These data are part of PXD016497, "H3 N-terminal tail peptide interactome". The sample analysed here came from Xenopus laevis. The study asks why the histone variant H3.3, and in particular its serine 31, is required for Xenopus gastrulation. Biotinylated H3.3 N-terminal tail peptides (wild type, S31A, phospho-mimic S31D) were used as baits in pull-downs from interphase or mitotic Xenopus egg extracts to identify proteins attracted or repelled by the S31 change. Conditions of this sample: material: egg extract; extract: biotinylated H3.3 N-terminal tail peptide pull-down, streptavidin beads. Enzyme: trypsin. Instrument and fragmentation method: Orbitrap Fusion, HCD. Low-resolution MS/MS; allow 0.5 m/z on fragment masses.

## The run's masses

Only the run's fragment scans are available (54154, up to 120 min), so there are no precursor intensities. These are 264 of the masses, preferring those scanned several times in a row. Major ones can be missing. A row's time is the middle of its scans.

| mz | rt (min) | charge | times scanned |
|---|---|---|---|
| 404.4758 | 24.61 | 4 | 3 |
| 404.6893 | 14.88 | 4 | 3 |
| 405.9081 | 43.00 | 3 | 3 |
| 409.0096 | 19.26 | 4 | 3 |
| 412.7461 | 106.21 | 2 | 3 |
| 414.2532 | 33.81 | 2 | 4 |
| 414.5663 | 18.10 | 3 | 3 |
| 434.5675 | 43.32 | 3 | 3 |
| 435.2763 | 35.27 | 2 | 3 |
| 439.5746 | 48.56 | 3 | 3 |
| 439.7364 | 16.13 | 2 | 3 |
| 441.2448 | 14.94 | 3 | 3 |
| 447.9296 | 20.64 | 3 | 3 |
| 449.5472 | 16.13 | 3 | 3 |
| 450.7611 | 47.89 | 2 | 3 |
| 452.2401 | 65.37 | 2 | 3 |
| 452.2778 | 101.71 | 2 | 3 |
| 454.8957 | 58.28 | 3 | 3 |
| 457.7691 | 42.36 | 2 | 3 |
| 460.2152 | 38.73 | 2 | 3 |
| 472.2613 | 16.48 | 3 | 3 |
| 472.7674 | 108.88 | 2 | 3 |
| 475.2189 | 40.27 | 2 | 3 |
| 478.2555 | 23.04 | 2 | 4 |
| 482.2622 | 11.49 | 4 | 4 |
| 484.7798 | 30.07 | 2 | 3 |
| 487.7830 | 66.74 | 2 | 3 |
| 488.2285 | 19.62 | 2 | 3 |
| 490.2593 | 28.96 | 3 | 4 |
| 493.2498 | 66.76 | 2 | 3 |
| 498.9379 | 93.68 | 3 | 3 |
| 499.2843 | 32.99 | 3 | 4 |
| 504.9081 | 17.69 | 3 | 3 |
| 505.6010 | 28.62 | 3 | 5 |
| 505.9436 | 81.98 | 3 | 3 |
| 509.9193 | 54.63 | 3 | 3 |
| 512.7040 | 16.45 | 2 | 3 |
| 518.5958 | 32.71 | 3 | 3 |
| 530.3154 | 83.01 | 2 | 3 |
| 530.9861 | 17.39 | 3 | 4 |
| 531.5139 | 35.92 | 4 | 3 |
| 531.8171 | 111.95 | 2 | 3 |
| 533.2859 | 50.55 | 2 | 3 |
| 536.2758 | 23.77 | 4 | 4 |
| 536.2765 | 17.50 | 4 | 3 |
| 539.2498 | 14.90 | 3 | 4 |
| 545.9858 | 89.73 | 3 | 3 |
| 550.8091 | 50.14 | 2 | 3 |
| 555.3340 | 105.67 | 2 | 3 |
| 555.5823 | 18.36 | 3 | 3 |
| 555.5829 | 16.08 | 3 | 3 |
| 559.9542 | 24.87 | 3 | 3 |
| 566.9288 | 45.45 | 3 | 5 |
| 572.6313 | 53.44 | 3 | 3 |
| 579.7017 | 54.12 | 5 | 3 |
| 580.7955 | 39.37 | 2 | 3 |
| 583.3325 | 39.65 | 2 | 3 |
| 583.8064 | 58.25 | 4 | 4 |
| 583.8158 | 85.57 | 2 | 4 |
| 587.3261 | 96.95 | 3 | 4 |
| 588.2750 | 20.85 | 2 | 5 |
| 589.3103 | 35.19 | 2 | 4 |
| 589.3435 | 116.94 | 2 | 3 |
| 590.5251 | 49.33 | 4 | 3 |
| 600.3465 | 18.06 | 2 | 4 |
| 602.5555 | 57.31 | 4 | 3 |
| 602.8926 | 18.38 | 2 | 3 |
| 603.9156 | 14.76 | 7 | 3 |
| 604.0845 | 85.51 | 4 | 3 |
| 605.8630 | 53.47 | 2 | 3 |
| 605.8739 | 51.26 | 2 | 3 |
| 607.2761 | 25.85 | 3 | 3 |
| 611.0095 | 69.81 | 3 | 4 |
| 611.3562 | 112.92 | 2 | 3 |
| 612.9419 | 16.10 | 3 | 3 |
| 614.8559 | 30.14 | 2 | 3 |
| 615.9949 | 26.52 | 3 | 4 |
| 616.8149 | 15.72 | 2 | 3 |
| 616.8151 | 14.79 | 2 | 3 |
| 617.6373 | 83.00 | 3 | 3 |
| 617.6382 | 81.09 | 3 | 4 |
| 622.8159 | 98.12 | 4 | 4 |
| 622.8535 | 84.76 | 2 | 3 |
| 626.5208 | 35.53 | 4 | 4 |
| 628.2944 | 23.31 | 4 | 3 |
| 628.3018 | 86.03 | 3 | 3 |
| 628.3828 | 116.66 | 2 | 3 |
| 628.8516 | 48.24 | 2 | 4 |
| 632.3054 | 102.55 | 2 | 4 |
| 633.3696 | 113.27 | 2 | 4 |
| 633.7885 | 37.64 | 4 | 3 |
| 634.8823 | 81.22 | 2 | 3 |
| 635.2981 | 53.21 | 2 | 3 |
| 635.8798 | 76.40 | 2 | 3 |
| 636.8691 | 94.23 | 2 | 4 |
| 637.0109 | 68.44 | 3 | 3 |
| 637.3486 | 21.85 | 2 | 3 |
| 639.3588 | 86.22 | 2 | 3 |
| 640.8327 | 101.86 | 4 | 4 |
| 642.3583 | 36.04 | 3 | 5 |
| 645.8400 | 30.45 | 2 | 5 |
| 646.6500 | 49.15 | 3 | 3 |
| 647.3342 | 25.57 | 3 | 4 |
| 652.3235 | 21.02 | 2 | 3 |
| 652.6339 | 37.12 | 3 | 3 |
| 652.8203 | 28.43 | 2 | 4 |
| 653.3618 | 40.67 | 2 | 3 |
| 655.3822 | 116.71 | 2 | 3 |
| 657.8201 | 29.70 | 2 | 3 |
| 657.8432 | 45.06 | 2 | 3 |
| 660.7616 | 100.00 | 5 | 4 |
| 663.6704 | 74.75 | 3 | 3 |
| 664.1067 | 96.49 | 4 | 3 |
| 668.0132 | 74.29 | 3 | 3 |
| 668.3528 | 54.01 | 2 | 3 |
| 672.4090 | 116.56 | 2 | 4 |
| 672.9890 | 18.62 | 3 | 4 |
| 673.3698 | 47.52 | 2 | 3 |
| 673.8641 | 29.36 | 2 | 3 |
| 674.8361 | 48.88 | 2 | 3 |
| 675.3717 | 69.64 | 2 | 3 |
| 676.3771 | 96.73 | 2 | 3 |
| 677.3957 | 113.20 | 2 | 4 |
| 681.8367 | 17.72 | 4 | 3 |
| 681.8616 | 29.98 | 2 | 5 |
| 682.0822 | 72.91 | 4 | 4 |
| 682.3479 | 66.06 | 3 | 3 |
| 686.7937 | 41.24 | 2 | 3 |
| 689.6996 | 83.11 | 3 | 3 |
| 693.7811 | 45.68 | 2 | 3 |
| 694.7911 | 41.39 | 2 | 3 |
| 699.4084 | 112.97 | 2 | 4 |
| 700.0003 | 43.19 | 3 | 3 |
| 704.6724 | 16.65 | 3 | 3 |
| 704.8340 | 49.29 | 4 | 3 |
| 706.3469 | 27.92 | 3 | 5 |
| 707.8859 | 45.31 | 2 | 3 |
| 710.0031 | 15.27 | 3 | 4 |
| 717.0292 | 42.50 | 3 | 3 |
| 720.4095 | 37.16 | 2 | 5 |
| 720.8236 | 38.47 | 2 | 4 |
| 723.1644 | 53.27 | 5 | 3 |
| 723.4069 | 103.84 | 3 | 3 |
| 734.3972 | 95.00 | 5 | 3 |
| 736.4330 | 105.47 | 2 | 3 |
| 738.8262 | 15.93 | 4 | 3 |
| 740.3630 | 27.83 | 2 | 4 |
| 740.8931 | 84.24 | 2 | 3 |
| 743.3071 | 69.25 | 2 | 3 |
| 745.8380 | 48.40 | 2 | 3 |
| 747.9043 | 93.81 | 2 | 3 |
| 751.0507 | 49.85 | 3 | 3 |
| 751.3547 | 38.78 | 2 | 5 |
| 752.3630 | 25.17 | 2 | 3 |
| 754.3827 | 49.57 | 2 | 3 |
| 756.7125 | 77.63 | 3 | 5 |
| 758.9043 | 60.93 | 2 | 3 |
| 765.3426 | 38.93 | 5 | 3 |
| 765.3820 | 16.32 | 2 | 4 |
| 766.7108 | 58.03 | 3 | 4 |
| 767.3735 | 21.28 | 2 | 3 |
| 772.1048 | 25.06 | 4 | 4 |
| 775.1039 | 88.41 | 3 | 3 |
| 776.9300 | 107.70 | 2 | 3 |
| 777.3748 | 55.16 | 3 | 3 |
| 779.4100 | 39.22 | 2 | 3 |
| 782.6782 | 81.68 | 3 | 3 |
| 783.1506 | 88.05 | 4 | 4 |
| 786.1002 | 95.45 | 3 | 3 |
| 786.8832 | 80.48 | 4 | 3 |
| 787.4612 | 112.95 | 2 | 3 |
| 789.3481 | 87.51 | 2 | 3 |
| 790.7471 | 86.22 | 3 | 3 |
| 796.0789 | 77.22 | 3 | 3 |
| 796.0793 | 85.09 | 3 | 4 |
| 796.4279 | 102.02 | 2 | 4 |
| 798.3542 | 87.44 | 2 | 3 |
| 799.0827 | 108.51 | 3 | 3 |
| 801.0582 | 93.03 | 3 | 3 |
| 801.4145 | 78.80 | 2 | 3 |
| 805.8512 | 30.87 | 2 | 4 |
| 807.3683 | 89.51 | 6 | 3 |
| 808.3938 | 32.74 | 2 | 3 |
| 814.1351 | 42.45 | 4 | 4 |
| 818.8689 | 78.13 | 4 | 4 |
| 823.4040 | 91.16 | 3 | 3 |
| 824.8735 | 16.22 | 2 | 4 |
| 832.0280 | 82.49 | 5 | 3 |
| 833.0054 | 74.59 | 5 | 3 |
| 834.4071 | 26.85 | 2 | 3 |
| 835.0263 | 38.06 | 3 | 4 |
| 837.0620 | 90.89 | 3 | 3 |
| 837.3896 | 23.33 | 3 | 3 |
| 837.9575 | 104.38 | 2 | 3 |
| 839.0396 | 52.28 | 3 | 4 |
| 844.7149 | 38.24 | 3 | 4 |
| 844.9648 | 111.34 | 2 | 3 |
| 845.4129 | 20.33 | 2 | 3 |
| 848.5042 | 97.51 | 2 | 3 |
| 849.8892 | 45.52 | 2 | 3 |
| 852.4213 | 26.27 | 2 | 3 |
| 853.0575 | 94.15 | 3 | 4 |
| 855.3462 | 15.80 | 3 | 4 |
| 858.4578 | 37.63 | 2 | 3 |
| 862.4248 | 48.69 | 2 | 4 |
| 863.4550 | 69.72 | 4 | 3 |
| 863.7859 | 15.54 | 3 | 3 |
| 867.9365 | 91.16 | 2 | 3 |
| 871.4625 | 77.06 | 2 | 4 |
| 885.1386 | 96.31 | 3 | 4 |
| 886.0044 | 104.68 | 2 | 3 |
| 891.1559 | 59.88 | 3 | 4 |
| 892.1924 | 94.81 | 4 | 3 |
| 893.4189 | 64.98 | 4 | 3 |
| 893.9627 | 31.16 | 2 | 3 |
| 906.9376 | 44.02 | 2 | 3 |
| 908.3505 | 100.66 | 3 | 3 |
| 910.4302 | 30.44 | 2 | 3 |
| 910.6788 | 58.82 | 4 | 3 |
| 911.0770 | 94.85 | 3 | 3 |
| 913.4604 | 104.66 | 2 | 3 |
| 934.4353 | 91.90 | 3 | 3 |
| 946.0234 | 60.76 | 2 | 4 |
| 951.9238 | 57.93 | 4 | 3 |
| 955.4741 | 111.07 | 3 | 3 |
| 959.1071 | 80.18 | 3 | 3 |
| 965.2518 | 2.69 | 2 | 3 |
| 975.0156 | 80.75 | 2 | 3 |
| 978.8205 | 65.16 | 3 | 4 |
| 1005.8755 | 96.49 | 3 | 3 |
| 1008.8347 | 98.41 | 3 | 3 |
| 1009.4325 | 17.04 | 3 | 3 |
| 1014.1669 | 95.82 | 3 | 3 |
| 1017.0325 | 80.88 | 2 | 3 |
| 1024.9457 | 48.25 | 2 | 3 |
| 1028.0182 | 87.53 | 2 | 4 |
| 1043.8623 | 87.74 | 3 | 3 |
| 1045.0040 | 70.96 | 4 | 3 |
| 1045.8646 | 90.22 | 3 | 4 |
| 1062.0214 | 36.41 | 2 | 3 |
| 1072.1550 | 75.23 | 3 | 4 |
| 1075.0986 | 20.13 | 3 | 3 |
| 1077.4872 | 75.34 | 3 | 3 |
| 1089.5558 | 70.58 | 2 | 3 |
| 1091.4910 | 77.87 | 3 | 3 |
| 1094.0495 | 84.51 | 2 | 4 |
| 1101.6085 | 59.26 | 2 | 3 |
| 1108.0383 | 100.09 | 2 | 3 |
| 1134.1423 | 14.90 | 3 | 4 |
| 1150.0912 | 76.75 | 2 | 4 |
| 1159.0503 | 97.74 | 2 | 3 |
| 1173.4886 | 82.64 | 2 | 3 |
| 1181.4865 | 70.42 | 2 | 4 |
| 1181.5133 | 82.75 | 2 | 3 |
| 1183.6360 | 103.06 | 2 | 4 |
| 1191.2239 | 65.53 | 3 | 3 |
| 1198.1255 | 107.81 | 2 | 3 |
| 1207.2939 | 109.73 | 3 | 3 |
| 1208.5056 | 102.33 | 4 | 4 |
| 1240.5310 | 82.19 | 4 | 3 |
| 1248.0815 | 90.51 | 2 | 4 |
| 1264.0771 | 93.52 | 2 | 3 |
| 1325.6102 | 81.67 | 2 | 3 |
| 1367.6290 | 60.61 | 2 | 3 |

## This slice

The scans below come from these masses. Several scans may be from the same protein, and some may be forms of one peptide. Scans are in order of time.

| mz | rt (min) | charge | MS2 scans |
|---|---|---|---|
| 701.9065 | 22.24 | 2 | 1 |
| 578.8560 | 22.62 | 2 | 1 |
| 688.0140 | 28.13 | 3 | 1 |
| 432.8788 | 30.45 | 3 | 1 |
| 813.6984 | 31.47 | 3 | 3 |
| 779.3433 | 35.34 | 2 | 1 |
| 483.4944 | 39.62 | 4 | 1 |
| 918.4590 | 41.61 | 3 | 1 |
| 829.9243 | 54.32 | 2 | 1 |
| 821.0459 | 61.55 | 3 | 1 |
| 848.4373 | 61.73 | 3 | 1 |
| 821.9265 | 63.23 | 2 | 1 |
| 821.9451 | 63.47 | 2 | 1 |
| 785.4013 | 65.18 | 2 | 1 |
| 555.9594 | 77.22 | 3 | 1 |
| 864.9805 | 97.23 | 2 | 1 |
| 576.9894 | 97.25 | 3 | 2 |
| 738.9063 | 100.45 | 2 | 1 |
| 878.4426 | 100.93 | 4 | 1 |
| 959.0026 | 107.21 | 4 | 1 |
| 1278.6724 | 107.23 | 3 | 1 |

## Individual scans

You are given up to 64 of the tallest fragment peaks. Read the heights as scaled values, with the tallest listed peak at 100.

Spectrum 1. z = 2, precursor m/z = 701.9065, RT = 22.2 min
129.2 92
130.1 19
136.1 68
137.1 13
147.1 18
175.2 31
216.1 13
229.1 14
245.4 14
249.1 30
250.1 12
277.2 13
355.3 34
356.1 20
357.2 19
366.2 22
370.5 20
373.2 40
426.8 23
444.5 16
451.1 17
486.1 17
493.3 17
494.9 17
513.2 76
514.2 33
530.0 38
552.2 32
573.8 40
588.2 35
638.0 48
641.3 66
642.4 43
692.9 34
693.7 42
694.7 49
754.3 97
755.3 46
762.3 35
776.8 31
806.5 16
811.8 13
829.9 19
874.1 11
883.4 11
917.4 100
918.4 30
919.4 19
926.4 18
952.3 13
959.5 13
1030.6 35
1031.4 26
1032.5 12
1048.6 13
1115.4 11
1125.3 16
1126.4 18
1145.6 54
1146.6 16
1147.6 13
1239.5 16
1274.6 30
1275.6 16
Ions assigned: 175.2: y1 +R, 513.2: y4 +PIQ, 641.3: y5 +K, 754.3: y6 +I, 917.4: y7 +Y, 1030.6: y8 +L, 1145.6: y9 +D, 573.8: y9²⁺, 1274.6: y10 +E, 638.0: y10²⁺, 373.2: b3 +KED, 486.1: b4 +L, 762.3: b6 +YI, 692.9: p-H2O²⁺, 136.1: immonium Y, 514.2: y4 13C, 755.3: y6 13C, 918.4: y7 13C, 1031.4: y8 13C, 1146.6: y9 13C, 1275.6: y10 13C
What it could be: {"KEDLYIKPIQR": 0.50, "KEDLYLKPIQR": 0.50}
The sequence fits with Ile and with Leu.
Source protein: Elongation factor 2 (eef2.1.L, Q7ZXP8)

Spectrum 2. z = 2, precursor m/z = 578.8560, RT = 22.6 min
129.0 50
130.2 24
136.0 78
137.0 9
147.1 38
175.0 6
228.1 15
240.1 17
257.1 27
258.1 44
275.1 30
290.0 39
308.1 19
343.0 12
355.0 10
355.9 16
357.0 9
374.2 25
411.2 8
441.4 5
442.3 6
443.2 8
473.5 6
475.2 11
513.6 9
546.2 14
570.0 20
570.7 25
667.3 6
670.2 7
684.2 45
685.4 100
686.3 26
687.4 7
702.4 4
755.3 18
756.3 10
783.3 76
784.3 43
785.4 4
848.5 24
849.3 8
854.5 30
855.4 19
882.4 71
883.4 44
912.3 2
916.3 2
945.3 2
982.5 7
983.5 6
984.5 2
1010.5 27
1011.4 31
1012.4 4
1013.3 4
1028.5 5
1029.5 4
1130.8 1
Ions assigned: 147.1: y1 +K, 275.1: y2 +Q, 374.2: y3 +V, 684.2: b6, 783.3: b7 +V, 882.4: b8 +V, 1010.5: b9 +Q, 129.0: y1-H2O, 257.1: y2-H2O, 258.1: y2-NH3, 667.3: b6-NH3, 982.5: a9, 570.0: p-H2O²⁺, 784.3: b7 13C, 883.4: b8 13C
What it could be: {"IRELTAVVQK": 0.35, "QNTVIQVVKK": 0.25}
More than one peptide fits the precursor and some of the fragments.

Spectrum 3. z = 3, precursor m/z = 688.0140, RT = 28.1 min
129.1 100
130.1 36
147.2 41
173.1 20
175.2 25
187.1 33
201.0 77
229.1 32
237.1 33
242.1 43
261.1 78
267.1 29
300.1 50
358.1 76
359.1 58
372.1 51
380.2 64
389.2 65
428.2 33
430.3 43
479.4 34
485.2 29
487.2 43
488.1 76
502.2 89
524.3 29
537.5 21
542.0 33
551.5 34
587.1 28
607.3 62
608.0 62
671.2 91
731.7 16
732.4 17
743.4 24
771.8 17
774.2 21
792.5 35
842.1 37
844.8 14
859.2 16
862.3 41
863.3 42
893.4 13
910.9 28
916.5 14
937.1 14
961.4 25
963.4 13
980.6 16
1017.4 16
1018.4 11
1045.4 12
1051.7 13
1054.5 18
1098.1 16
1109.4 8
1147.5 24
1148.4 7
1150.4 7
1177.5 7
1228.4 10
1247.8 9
Ions assigned: 147.2: y1 +K, 862.3: y8, 961.4: y9 +V, 792.5: y14²⁺, 842.1: y15²⁺ +V, 910.9: y16²⁺ +H, 380.2: b3 +LEH, 479.4: b4 +V, 551.5: b9²⁺, 893.4: b16²⁺, 129.1: y1-H2O
What it could be: {"LEHVVKEEHVDISPDGMK": 0.90}
Source protein: Activator 1 subunit 5 (rfc5.S, Q6GQ59)

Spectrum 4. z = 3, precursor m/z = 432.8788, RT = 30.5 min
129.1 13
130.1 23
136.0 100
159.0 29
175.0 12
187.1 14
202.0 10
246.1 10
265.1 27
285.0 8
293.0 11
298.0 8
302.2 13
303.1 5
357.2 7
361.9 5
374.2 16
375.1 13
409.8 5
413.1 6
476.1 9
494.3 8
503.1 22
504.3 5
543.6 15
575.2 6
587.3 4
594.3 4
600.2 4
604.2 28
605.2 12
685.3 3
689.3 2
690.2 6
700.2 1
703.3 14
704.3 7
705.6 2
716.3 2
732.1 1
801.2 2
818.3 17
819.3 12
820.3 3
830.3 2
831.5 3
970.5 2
Ions assigned: 374.2: y3 +ARK, 604.2: y5 +TE, 202.0: y5³⁺, 703.3: y6 +V, 818.3: y7 +D, 409.8: y7²⁺, 293.0: b2 +YE, 129.1: y1-H2O, 130.1: y1-NH3, 285.0: y2-H2O, 357.2: y3-NH3, 587.3: y5-NH3, 685.3: y6-H2O, 265.1: a2, 503.1: y4 or y8²⁺, 136.0: immonium Y, 159.0: immonium W, 605.2: y5 13C, 704.3: y6 13C
What it could be: {"YEWDVTEARK": 0.99}
Source protein: Elongation factor 2 (eef2.1.L, Q7ZXP8)

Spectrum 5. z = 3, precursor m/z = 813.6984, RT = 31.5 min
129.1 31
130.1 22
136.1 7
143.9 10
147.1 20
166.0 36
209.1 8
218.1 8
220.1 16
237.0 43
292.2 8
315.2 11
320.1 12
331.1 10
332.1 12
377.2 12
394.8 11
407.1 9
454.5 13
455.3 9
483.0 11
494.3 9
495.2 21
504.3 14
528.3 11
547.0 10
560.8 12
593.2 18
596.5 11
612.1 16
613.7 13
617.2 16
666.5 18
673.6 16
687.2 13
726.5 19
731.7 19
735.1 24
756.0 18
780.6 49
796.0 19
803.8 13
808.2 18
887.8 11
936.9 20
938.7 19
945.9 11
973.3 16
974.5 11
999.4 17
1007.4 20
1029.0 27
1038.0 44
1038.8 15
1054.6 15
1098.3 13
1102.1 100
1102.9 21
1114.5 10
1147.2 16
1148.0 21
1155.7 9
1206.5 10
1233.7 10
Ions assigned: 147.1: y1 +K, 332.1: y3 +GQ, 666.5: y7, 560.8: y11²⁺, 796.0: y15²⁺, 331.1: b3 +DKS, 166.0: b3²⁺, 887.8: b15²⁺, 1054.6: b19²⁺, 1147.2: b21²⁺ +GQ, 129.1: y1-H2O, 315.2: y3-NH3, 999.4: y10-H2O, 136.1: immonium Y
What it could be: {"DKSQRHPGIYHCCTFCSSGGQK": 0.50}
Source protein: RING-type E3 ubiquitin transferase (trim45.L, A0A8J0UFT0), if the peptide is right

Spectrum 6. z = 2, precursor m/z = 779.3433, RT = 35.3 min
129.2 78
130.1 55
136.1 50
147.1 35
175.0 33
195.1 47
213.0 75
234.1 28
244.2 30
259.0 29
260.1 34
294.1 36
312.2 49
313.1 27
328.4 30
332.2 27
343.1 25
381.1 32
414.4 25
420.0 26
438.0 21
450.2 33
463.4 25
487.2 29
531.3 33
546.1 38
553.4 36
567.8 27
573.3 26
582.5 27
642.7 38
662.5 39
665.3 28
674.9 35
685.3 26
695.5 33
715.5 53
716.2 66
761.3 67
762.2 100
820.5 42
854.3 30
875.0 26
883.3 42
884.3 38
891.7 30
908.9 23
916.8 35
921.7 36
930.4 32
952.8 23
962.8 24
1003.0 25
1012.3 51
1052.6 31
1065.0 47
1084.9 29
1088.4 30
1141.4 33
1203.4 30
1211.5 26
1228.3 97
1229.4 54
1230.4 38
Ions assigned: 147.1: y1 +K, 234.1: y2 +S, 450.2: y4 +CL, 883.3: y8, 1012.3: y9 +E, 1141.4: y10 +E, 1228.3: y11 +S, 546.1: b5, 762.2: b7 +ES, 213.0: b2-H2O, 1211.5: b11 or y11-NH3, 1229.4: y11 13C
What it could be: {"ETVSEESSQMCLSK": 0.99}
Source protein: Elongation factor 2 (eef2.1.L, Q7ZXP8)

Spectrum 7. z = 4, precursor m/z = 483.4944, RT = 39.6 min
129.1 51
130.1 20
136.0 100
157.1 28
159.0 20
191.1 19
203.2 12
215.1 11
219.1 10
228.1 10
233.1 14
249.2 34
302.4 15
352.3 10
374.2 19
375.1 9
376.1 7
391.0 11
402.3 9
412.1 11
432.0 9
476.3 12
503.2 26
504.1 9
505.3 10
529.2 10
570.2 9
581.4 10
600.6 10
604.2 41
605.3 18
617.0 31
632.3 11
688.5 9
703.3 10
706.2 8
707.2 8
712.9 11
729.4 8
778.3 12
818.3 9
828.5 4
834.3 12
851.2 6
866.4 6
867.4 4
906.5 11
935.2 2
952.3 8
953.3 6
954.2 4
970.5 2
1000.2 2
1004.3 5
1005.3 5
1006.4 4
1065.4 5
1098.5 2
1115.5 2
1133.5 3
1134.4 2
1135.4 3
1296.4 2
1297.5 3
Relative to scan 4, this peptide measures about 634.33 Da heavier. Recurring here: scan 4's y3, y5, y6 and y7.
Ions assigned: 374.2: y3 +ARK, 503.2: y4 +E, 604.2: y5 +T, 703.3: y6 +V, 352.3: y6²⁺, 818.3: y7 +D, 1004.3: y8 +W, 1133.5: y9 +E, 1296.4: y10 +Y, 712.9: y11²⁺ +K, 129.1: y1-H2O, 1115.5: y9-H2O, 249.2: a2, 706.2: b11-NH3²⁺ or b11-H2O²⁺, 136.0: immonium Y, 159.0: immonium W, 504.1: y4 13C, 605.3: y5 13C
What it could be: {"YLTEKYEWDVTEARK": 0.99}
Source protein: a variant or close relative of Elongation factor 2 (eef2.1.L, Q7ZXP8)

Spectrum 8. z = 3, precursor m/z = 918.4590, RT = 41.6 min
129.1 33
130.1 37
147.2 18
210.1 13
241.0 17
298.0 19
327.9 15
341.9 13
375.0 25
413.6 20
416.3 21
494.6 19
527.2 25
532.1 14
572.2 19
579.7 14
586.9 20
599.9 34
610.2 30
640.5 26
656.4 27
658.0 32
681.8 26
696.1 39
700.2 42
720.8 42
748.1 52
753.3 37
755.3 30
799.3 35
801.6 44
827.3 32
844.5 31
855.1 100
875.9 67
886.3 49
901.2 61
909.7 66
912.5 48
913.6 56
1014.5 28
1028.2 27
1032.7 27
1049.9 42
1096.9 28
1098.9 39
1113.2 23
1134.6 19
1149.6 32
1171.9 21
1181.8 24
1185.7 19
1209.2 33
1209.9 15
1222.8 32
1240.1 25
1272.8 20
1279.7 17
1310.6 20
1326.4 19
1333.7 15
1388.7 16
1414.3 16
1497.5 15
Ions assigned: nothing assigned
What it could be: unidentified

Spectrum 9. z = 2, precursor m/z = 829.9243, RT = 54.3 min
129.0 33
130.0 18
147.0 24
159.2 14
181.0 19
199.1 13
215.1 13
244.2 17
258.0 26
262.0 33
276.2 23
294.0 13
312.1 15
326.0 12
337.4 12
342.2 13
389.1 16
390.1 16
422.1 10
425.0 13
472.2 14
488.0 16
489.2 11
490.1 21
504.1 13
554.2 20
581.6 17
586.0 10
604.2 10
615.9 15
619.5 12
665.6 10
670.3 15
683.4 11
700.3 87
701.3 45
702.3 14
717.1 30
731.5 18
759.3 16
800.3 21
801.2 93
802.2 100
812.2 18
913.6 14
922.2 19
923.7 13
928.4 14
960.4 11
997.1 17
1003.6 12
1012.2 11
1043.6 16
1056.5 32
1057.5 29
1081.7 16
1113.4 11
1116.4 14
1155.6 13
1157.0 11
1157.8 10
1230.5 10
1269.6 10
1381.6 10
Ions assigned: 147.0: y1 +K, 276.2: y2 +E, 389.1: y3 +L, 490.1: y4 +T, 700.3: y6 +PL, 1056.5: y9 +EQV, 1155.6: y10 +V, 1269.6: y11 +N, 262.0: b2 +NM[Oxidation], 390.1: b3 +Q, 504.1: b4 +N, 129.0: y1-H2O, 258.0: y2-H2O, 472.2: y4-H2O, 683.4: y6-NH3, 586.0: b5-NH3, 701.3: y6 13C
What it could be: {"NM[Oxidation]QNVEQVPLTLEK": 0.99}
Source protein: Proteasome subunit beta (LOC121393661, A0A8J1KR27)

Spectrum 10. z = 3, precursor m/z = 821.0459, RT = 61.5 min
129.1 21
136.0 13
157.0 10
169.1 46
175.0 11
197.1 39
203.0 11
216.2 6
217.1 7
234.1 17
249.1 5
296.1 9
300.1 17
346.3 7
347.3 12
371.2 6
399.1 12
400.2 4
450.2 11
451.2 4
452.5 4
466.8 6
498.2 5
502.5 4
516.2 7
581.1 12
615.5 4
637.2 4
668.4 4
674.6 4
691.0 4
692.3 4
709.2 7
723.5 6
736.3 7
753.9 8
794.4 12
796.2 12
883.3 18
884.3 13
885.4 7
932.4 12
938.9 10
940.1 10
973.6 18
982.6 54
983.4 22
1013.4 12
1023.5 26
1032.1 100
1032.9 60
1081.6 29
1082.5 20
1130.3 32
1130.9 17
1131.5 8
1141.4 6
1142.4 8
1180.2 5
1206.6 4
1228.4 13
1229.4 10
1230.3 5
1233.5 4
Relative to scan 6, the neutral mass is about 903.44 Da heavier. The peaks in common include scan 6's y2, y4, y8, y10 and y11.
Ions assigned: 234.1: y2 +SK, 347.3: y3 +L, 450.2: y4 +C, 581.1: y5 +M, 709.2: y6 +Q, 796.2: y7 +S, 883.3: y8 +S, 1141.4: y10 +EE, 1228.4: y11 +S, 938.9: y16²⁺, 982.6: y17²⁺ +S, 1032.1: y18²⁺ +V, 1081.6: y19²⁺ +V, 1130.3: y20²⁺ +P, 203.0: b2 +SD, 300.1: b3 +P, 399.1: b4 +V, 498.2: b5 +V, 1233.5: b11, 129.1: y1-H2O, 216.2: y2-H2O, 217.1: y2-NH3, 692.3: y6-NH3, 175.0: a2, 371.2: a4, 932.4: b17-NH3²⁺ or b17-H2O²⁺, 136.0: immonium Y, 400.2: b4 13C, 451.2: y4 13C, 884.3: y8 13C, 1229.4: y11 13C
What it could be: {"SDPVVSYRETVSEESSQMCLSK": 0.99}
Source protein: Elongation factor 2 (eef2.1.L, Q7ZXP8)

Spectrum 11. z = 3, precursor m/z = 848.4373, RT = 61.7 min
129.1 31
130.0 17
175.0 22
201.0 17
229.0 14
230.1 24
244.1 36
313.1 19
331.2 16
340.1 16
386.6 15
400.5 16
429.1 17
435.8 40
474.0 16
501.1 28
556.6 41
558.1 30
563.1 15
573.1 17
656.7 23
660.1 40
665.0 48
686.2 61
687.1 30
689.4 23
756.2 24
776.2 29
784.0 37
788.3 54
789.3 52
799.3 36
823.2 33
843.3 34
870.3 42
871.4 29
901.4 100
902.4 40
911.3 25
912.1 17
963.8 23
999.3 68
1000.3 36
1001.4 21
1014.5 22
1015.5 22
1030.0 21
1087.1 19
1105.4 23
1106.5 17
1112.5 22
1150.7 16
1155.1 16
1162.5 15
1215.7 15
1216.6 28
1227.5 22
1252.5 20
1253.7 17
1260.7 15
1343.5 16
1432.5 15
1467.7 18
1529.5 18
Ions assigned: 244.1: y2 +PK, 229.0: y4²⁺ +GR, 558.1: y5 +T, 788.3: y7 +ET, 901.4: y8 +I, 1014.5: y9 +I, 1215.7: y11 +SN, 1030.0: y19²⁺, 686.2: b6, 799.3: b7 +L, 870.3: b8 +A, 435.8: b8²⁺, 999.3: b9 +E, 1112.5: b10 +L, 556.6: b10²⁺, 1227.5: b11 +D, 665.0: b12²⁺ +T, 1529.5: b14 +SN, 1150.7: b21²⁺, 756.2: b14-H2O²⁺, 129.1: a1 or y1-H2O, 687.1: b6 13C, 871.4: b8 13C, 902.4: y8 13C, 1000.3: b9 13C
What it could be: {"REEAAELAELDTSNIIETTGRPK": 0.99}
Source protein: HIRA-interacting protein 3 (hirip3.S, A0A8J0U4X1)

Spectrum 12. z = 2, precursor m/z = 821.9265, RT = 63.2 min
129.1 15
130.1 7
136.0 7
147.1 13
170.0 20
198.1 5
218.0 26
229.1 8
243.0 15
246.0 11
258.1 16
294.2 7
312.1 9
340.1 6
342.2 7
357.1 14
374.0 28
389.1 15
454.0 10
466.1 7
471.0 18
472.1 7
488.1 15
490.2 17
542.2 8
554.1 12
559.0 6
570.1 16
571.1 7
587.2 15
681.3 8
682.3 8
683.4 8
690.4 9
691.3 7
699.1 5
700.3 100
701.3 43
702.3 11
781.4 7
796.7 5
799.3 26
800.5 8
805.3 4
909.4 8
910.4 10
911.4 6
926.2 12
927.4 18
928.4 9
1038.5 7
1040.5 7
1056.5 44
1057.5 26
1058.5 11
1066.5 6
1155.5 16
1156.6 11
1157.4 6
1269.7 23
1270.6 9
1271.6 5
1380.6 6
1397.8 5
Against scan 9, the neutral mass is about 16.00 Da lighter. The peaks in common include scan 9's y1, y3, y4, y6, y9, y10 and y11. Moved by the same mass: scan 9's b2 to 246.0, b3 to 374.0, b4 to 488.1.
Ions assigned: 147.1: y1 +K, 389.1: y3 +LE, 490.2: y4 +T, 700.3: y6 +PL, 799.3: y7 +V, 927.4: y8 +Q, 1056.5: y9 +E, 1155.5: y10 +V, 1269.7: y11 +N, 246.0: b2 +NM, 374.0: b3 +Q, 488.1: b4 +N, 587.2: b5 +V, 1040.5: b9, 258.1: y2-H2O, 781.4: y7-H2O, 909.4: y8-H2O, 910.4: y8-NH3, 1038.5: y9-H2O, 1380.6: y12-NH3, 690.4: y12-H2O²⁺, 229.1: b2-NH3, 357.1: b3-NH3, 471.0: b4-NH3, 570.1: b5-NH3, 699.1: b6-NH3, 218.0: a2, 571.1: b5-NH3 13C, 701.3: y6 13C, 800.5: y7 13C, 911.4: y8-NH3 13C, 928.4: y8 13C, 1057.5: y9 13C, 1156.6: y10 13C, 1270.6: y11 13C
What it could be: {"NMQNVEQVPLTLEK": 0.99}
Source protein: Proteasome subunit beta (LOC121393661, A0A8J1KR27)

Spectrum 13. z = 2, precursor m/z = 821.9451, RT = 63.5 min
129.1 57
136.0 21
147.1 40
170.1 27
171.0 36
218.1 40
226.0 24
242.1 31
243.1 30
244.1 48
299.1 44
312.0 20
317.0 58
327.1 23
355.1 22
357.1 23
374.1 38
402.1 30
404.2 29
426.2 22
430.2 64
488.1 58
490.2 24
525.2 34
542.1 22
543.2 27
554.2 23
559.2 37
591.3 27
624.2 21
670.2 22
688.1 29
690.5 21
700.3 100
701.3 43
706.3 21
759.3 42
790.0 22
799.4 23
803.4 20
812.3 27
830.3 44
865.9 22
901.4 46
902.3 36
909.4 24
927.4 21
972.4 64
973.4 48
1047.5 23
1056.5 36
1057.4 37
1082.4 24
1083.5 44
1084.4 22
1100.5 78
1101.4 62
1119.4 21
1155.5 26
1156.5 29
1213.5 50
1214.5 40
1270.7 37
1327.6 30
Ions assigned: 147.1: y1 +K, 374.1: y3 +LN, 488.1: y4 +N, 559.2: y5 +A, 688.1: y6 +E, 759.3: y7 +A, 830.3: y8 +A, 901.4: y9 +A, 972.4: y10 +A, 1100.5: y11 +Q, 1213.5: y12 +L, 317.0: b3 +STQ, 430.2: b4 +L, 543.2: b5 +L, 1155.5: b12, 357.1: y3-NH3, 670.2: y6-H2O, 812.3: y8-H2O, 1082.4: y11-H2O, 171.0: b2-H2O, 525.2: b5-H2O, 402.1: a4, 927.4: a10, 973.4: y10 13C, 1101.4: y11 13C, 1214.5: y12 13C
What it could be: {"STQLLQAAAAEANLNK": 0.99}
Source protein: non-specific serine/threonine protein kinase (aak1.L, A0A8J0UT06)

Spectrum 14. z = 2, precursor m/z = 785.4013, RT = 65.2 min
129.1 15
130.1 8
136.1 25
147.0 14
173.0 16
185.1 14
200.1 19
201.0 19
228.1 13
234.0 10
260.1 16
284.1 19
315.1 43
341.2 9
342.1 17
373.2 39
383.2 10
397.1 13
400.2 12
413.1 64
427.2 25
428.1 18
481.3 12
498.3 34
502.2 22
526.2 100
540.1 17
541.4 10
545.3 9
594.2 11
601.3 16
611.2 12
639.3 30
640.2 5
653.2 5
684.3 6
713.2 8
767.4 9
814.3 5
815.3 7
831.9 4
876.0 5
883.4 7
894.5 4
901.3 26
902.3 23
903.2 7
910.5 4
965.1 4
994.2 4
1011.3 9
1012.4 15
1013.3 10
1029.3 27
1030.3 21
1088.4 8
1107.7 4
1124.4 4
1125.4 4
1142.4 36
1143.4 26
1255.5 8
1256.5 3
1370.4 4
Ions assigned: 147.0: y1 +K, 234.0: y2 +S, 397.1: y3 +Y, 713.2: y6 +NMA, 814.3: y7 +T, 901.3: y8 +S, 1029.3: y9 +Q, 1142.4: y10 +L, 1255.5: y11 +I, 201.0: b2 +SL, 315.1: b3 +N, 428.1: b4 +I, 129.1: y1-H2O, 883.4: y8-H2O, 1011.3: y9-H2O, 1012.4: y9-NH3, 1124.4: y10-H2O, 1125.4: y10-NH3, 173.0: a2, 400.2: a4, 136.1: immonium Y, 1013.3: y9-NH3 13C, 1030.3: y9 13C, 1143.4: y10 13C, 1256.5: y11 13C
What it could be: {"SLNILQSTNMAYSK": 0.99}
Source protein: Activator 1 subunit 5 (rfc5.S, Q6GQ59)

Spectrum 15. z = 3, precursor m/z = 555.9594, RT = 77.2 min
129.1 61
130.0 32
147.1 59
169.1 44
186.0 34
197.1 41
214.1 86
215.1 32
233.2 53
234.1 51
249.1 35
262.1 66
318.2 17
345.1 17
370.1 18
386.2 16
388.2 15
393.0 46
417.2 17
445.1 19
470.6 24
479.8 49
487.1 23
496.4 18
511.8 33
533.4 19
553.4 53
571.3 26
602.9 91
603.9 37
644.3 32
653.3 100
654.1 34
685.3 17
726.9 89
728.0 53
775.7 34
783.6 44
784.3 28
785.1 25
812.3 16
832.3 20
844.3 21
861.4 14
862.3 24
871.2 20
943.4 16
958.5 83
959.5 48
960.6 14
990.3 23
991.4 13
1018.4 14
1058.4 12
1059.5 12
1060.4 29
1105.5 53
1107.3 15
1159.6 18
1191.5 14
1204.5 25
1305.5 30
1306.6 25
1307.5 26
Ions assigned: 147.1: y1 +K, 262.1: y2 +D, 393.0: y3 +M, 197.1: y3²⁺, 862.3: y7, 990.3: y8 +Q, 1105.5: y9 +D, 553.4: y9²⁺, 1204.5: y10 +V, 602.9: y10²⁺, 1305.5: y11 +T, 653.3: y11²⁺, 726.9: y12²⁺ +F, 784.3: y13²⁺ +N, 214.1: b2 +VN, 129.1: y1-H2O, 445.1: b4-NH3, 186.0: a2, 991.4: y8 13C, 1306.6: y11 13C
What it could be: {"VNFTVDQIRSIMDK": 0.75, "VNFTVDQIRAIM[Oxidation]DK": 0.25}
More than one peptide fits the precursor and some of the fragments.
Source protein: Elongation factor 2 (eef2.1.L, Q7ZXP8), if the peptide is right

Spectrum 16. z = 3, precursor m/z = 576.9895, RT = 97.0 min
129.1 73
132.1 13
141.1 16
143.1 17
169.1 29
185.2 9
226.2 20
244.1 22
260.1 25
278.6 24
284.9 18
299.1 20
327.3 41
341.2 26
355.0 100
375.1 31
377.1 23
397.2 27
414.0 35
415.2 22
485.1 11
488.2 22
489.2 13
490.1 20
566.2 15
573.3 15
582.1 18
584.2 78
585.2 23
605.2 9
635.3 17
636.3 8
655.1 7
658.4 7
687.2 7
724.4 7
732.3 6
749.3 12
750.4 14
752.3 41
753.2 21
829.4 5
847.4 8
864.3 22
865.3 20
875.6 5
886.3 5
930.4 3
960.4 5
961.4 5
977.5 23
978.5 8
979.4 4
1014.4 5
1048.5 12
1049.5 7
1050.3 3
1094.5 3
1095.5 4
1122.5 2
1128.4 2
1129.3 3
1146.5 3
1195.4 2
Ions assigned: 132.1: y1 +L, 260.1: y2 +K, 375.1: y3 +D, 488.2: y4 +L, 635.3: y5 +F, 749.3: y6 +N, 864.3: y7 +D, 977.5: y8 +L, 1048.5: y9 +A, 573.3: y10²⁺ +P, 299.1: b3 +GLK, 485.1: b5 +EG, 584.2: b6 +V, 341.2: b7²⁺ +P, 752.3: b8 +A, 377.1: b8²⁺, 1094.5: b11 +LDN, 732.3: y6-NH3, 960.4: y8-NH3, 1128.4: y10-NH3, 566.2: b6-H2O, 143.1: a2, 585.2: b6 13C, 636.3: y5 13C, 753.2: b8 13C, 978.5: y8 13C, 1049.5: y9 13C
What it could be: {"GLKEGVPALDNFLDKL": 0.99}
Source protein: a variant or close relative of Elongation factor 2 (eef2.1.L, Q7ZXP8)

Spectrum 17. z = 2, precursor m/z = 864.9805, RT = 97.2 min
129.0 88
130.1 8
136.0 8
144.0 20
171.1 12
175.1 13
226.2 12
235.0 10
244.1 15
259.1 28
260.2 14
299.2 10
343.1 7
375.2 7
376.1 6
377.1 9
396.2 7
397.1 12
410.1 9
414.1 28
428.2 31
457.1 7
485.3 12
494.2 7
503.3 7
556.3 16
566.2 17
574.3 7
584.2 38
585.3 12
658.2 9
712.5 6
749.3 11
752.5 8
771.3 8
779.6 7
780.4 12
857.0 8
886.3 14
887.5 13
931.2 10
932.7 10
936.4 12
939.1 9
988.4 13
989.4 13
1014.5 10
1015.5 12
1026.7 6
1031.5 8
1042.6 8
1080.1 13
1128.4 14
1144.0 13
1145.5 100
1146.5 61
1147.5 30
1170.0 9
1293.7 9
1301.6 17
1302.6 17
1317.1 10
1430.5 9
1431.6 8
Same neutral mass as scan 16, at another charge and at about the same time. Recurring here: that scan's b3, b5, b6, b8, y3 and y6.
Ions assigned: 375.2: y3 +DKL, 749.3: y6 +NFL, 1145.5: y10, 1301.6: y12 +GV, 1430.5: y13 +E, 171.1: b2 +GL, 299.2: b3 +K, 428.2: b4 +E, 485.3: b5 +G, 584.2: b6 +V, 752.5: b8 +PA, 1031.5: y9-NH3, 1128.4: y10-NH3, 410.1: b4-H2O, 566.2: b6-H2O, 457.1: a5, 556.3: a6, 585.3: b6 13C, 1146.5: y10 13C, 1302.6: y12 13C, 1431.6: y13 13C
What it could be: {"GLKEGVPALDNFLDKL": 0.99}
Source protein: a variant or close relative of Elongation factor 2 (eef2.1.L, Q7ZXP8)

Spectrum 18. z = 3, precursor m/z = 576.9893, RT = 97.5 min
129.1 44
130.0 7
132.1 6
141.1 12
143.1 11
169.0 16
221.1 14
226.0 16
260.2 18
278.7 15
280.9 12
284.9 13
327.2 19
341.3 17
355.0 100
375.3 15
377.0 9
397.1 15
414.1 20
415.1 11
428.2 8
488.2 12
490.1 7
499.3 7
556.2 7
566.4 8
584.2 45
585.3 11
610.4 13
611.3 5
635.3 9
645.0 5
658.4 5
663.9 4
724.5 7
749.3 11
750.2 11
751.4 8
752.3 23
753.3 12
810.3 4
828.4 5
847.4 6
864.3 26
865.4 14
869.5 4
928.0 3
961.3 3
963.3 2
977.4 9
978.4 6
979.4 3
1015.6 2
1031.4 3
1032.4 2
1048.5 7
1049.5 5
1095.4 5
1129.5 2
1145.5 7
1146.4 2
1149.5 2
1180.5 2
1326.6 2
Same neutral mass as scan 17, in a different charge state and at about the same time. Shared peaks include scan 17's b4, b6, b8, y6 and y10.
Ions assigned: 132.1: y1 +L, 260.2: y2 +K, 488.2: y4 +LD, 635.3: y5 +F, 749.3: y6 +N, 864.3: y7 +D, 977.4: y8 +L, 1048.5: y9 +A, 1145.5: y10 +P, 428.2: b4, 584.2: b6 +GV, 341.3: b7²⁺ +P, 752.3: b8 +A, 377.0: b8²⁺, 143.1: a2, 556.2: a6, 375.3: y3 or y6²⁺, 585.3: b6 13C, 753.3: b8 13C, 978.4: y8 13C, 1049.5: y9 13C, 1146.4: y10 13C
What it could be: {"GLKEGVPALDNFLDKL": 0.99}
Source protein: a variant or close relative of Elongation factor 2 (eef2.1.L, Q7ZXP8)

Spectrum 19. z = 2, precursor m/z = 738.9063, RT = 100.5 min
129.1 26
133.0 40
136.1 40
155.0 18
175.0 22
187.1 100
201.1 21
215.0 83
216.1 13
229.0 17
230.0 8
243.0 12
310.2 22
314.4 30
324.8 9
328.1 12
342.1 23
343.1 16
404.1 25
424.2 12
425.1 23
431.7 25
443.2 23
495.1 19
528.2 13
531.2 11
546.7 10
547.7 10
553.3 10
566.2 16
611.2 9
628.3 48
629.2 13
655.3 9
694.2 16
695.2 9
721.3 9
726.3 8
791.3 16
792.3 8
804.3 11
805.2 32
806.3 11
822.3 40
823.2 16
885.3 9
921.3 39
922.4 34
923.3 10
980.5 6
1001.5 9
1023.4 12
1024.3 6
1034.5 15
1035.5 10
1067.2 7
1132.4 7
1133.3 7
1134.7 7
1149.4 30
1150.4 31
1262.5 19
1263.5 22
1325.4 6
Ions assigned: 424.2: y3 +NYK, 495.1: y4 +A, 566.2: y5 +A, 694.2: y6 +Q, 822.3: y7 +Q, 921.3: y8 +V, 1034.5: y9 +L, 1149.4: y10 +D, 1262.5: y11 +L, 215.0: b2 +TL, 328.1: b3 +L, 443.2: b4 +D, 655.3: b6 +LV, 804.3: y7-H2O, 805.2: y7-NH3, 1132.4: y10-NH3, 425.1: b4-H2O, 187.1: a2, 528.2: a5, 310.2: b3-H2O or y2, 136.1: immonium Y, 695.2: y6 13C, 806.3: y7-NH3 13C, 823.2: y7 13C
What it could be: {"TLLDLVQQAANYK": 0.99}
Source protein: NHP2-like protein 1 (snu13.L, Q7ZWY8)

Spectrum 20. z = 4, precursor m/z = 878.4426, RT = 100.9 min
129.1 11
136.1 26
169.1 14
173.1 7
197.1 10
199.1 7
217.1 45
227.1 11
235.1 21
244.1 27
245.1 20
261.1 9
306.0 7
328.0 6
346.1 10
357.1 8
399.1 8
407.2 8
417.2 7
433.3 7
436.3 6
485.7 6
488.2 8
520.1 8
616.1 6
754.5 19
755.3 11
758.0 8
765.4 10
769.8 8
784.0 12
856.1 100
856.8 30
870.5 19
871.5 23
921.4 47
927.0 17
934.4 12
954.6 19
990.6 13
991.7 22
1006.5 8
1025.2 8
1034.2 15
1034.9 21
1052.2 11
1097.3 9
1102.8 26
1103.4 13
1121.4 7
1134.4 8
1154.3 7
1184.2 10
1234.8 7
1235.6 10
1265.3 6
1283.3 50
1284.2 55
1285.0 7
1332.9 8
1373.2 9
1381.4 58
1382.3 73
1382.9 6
Ions assigned: 754.5: y13²⁺, 934.4: y16²⁺ +FPD, 990.6: y17²⁺ +L, 1034.2: y18²⁺ +S, 1184.2: y20²⁺ +YH, 1234.8: y21²⁺ +T, 1283.3: y22²⁺ +P, 856.1: y22³⁺, 1332.9: y23²⁺ +V, 1381.4: y24²⁺ +P, 921.4: y24³⁺, 346.1: b3 +MIT, 417.2: b4 +A, 488.2: b5 +A, 1025.2: y18-H2O²⁺, 227.1: b2-H2O, 399.1: b4-H2O, 217.1: a2, 1102.8: y19²⁺ or b20-H2O²⁺, 136.1: immonium Y
What it could be: {"MITAAYVPVPTYHSLFPDSMTSTQPLFPSRR": 0.99}
Source protein: RNA-binding protein 39 (MGC81970, A0A1L8EMM7)

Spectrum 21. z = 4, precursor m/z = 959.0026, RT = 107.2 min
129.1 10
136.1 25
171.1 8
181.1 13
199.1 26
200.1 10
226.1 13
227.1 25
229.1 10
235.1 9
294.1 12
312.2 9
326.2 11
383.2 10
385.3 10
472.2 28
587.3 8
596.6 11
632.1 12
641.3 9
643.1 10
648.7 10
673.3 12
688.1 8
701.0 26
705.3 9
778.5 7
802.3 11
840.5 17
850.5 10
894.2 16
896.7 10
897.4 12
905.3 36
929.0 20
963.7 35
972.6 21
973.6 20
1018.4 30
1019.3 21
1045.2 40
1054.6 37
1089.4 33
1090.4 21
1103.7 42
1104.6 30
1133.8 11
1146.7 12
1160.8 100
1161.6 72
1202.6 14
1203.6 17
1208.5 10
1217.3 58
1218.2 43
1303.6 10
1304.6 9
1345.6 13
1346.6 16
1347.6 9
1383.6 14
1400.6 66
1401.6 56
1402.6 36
Ions assigned: 385.3: y3 +PLR, 472.2: y4 +S, 587.3: y5 +D, 294.1: y5²⁺, 688.1: y6 +T, 802.3: y7 +N, 905.3: y8 +C, 1018.4: y9 +L, 1089.4: y10 +A, 1202.6: y11 +I, 1303.6: y12 +T, 1400.6: y13 +P, 701.0: y13²⁺, 227.1: b2 +LL, 326.2: b3 +V, 641.3: b6 +VTD, 1345.6: b12, 673.3: b12²⁺, 778.5: b14²⁺ +PI, 929.0: b17²⁺ +TEA, 972.6: b18²⁺ +S, 648.7: b18³⁺, 1103.7: b20²⁺ +YV, 1160.8: b21²⁺ +N, 1217.3: b22²⁺ +I, 1383.6: y13-NH3, 1045.2: b19-H2O²⁺, 199.1: a2, 1208.5: b22-NH3²⁺ or b22-H2O²⁺, 136.1: immonium Y, 1019.3: y9 13C, 1090.4: y10 13C, 1304.6: y12 13C, 1401.6: y13 13C
What it could be: {"LLVVTDPRADHQPITEASYVNIPTIALCNTDSPLR": 0.40, "LLVVTDPRADHQPLTEASYVNIPTIALCNTDSPLR": 0.40, "LLVVTDPRADHQPLTEASYVNLPTIALCNTDSPLR": 0.20}
The sequence fits with Ile and with Leu.
Source protein: Small ribosomal subunit protein uS2 (rpsa, Q3ZM03)

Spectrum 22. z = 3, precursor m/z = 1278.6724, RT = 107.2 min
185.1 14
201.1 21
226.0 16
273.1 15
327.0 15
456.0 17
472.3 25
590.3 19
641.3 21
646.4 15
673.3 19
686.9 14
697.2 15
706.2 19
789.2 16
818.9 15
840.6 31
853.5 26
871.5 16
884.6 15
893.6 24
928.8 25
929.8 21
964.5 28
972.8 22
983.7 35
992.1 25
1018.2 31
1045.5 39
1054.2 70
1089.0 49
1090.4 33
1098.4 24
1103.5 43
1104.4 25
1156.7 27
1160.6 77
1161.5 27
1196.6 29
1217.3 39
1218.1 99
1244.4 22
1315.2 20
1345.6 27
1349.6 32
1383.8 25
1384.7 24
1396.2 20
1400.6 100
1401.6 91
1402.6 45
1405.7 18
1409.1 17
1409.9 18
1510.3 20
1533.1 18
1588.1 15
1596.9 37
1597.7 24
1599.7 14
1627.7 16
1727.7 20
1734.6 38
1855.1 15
Ions assigned: 472.3: y4, 1018.2: y9, 1400.6: y13, 1627.7: y15 +NI, 1089.0: y20²⁺, 1244.4: y23²⁺ +PIT, 1596.9: y29²⁺, 641.3: b6, 1345.6: b12, 673.3: b12²⁺, 893.6: b16²⁺, 928.8: b17²⁺ +A, 972.8: b18²⁺ +S, 1054.2: b19²⁺ +Y, 1103.5: b20²⁺ +V, 1160.6: b21²⁺ +N, 1217.3: b22²⁺ +I, 1401.6: y13 13C
What it could be: {"LLVVTDPRADHQPITEASYVNIPTIALCNTDSPLR with an M+1 precursor": 0.30, "LLVVTDPRADHQPLTEASYVNIPTIALCNTDSPLR with an M+1 precursor": 0.30, "LLVVTDPRADHQPLTEASYVNLPTIALCNTDSPLR with an M+1 precursor": 0.30}
The sequence fits with Ile and with Leu.
Source protein: Small ribosomal subunit protein uS2 (rpsa, Q3ZM03)

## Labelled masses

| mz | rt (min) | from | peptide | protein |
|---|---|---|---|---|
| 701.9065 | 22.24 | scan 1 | KEDLYIKPIQR (I or L uncertain) | eef2.1.L |
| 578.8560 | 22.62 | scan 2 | IRELTAVVQK (only a guess) | - |
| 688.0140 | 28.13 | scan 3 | LEHVVKEEHVDISPDGMK | rfc5.S |
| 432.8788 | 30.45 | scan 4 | YEWDVTEARK | eef2.1.L |
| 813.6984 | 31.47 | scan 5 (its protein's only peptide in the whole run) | DKSQRHPGIYHCCTFCSSGGQK (only a guess) | trim45.L, if the peptide is right (rests on one peptide) |
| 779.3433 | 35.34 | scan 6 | ETVSEESSQMCLSK | eef2.1.L |
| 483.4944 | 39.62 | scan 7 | YLTEKYEWDVTEARK | a variant or close relative of eef2.1.L |
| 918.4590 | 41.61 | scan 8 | unknown | - |
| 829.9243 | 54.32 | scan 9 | NM[Oxidation]QNVEQVPLTLEK | Proteasome subunit beta (A0A8J1KR27) |
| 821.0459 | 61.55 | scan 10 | SDPVVSYRETVSEESSQMCLSK | eef2.1.L |
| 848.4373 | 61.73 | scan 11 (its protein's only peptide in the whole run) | REEAAELAELDTSNIIETTGRPK | hirip3.S (rests on one peptide) |
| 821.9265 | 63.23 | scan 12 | NMQNVEQVPLTLEK | Proteasome subunit beta (A0A8J1KR27) |
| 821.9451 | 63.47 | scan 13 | STQLLQAAAAEANLNK | aak1.L |
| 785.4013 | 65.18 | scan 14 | SLNILQSTNMAYSK | rfc5.S |
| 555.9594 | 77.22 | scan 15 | VNFTVDQIRSIMDK (uncertain) | eef2.1.L, if the peptide is right |
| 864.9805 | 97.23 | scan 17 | GLKEGVPALDNFLDKL | a variant or close relative of eef2.1.L |
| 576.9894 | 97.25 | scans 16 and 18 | GLKEGVPALDNFLDKL | a variant or close relative of eef2.1.L |
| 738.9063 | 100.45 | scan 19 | TLLDLVQQAANYK | snu13.L |
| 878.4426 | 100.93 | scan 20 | MITAAYVPVPTYHSLFPDSMTSTQPLFPSRR | RNA-binding protein 39 (A0A1L8EMM7) |
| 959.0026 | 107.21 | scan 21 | LLVVTDPRADHQPITEASYVNIPTIALCNTDSPLR (I or L uncertain) | rpsa |
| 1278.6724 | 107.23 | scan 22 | LLVVTDPRADHQPITEASYVNIPTIALCNTDSPLR with an M+1 precursor (I or L uncertain) | rpsa |

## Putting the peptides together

- Scans 1, 4, 6, 7, 10, 16, 17 and 18: 6 peptides of Elongation factor 2 (eef2.1.L, Q7ZXP8) or of its close relatives. Scan 15 may belong here too.
- Scans 3 and 14: 2 peptides of Activator 1 subunit 5 (rfc5.S, Q6GQ59). These scans cover residues 181-198 and 211-224 of its 335 residues.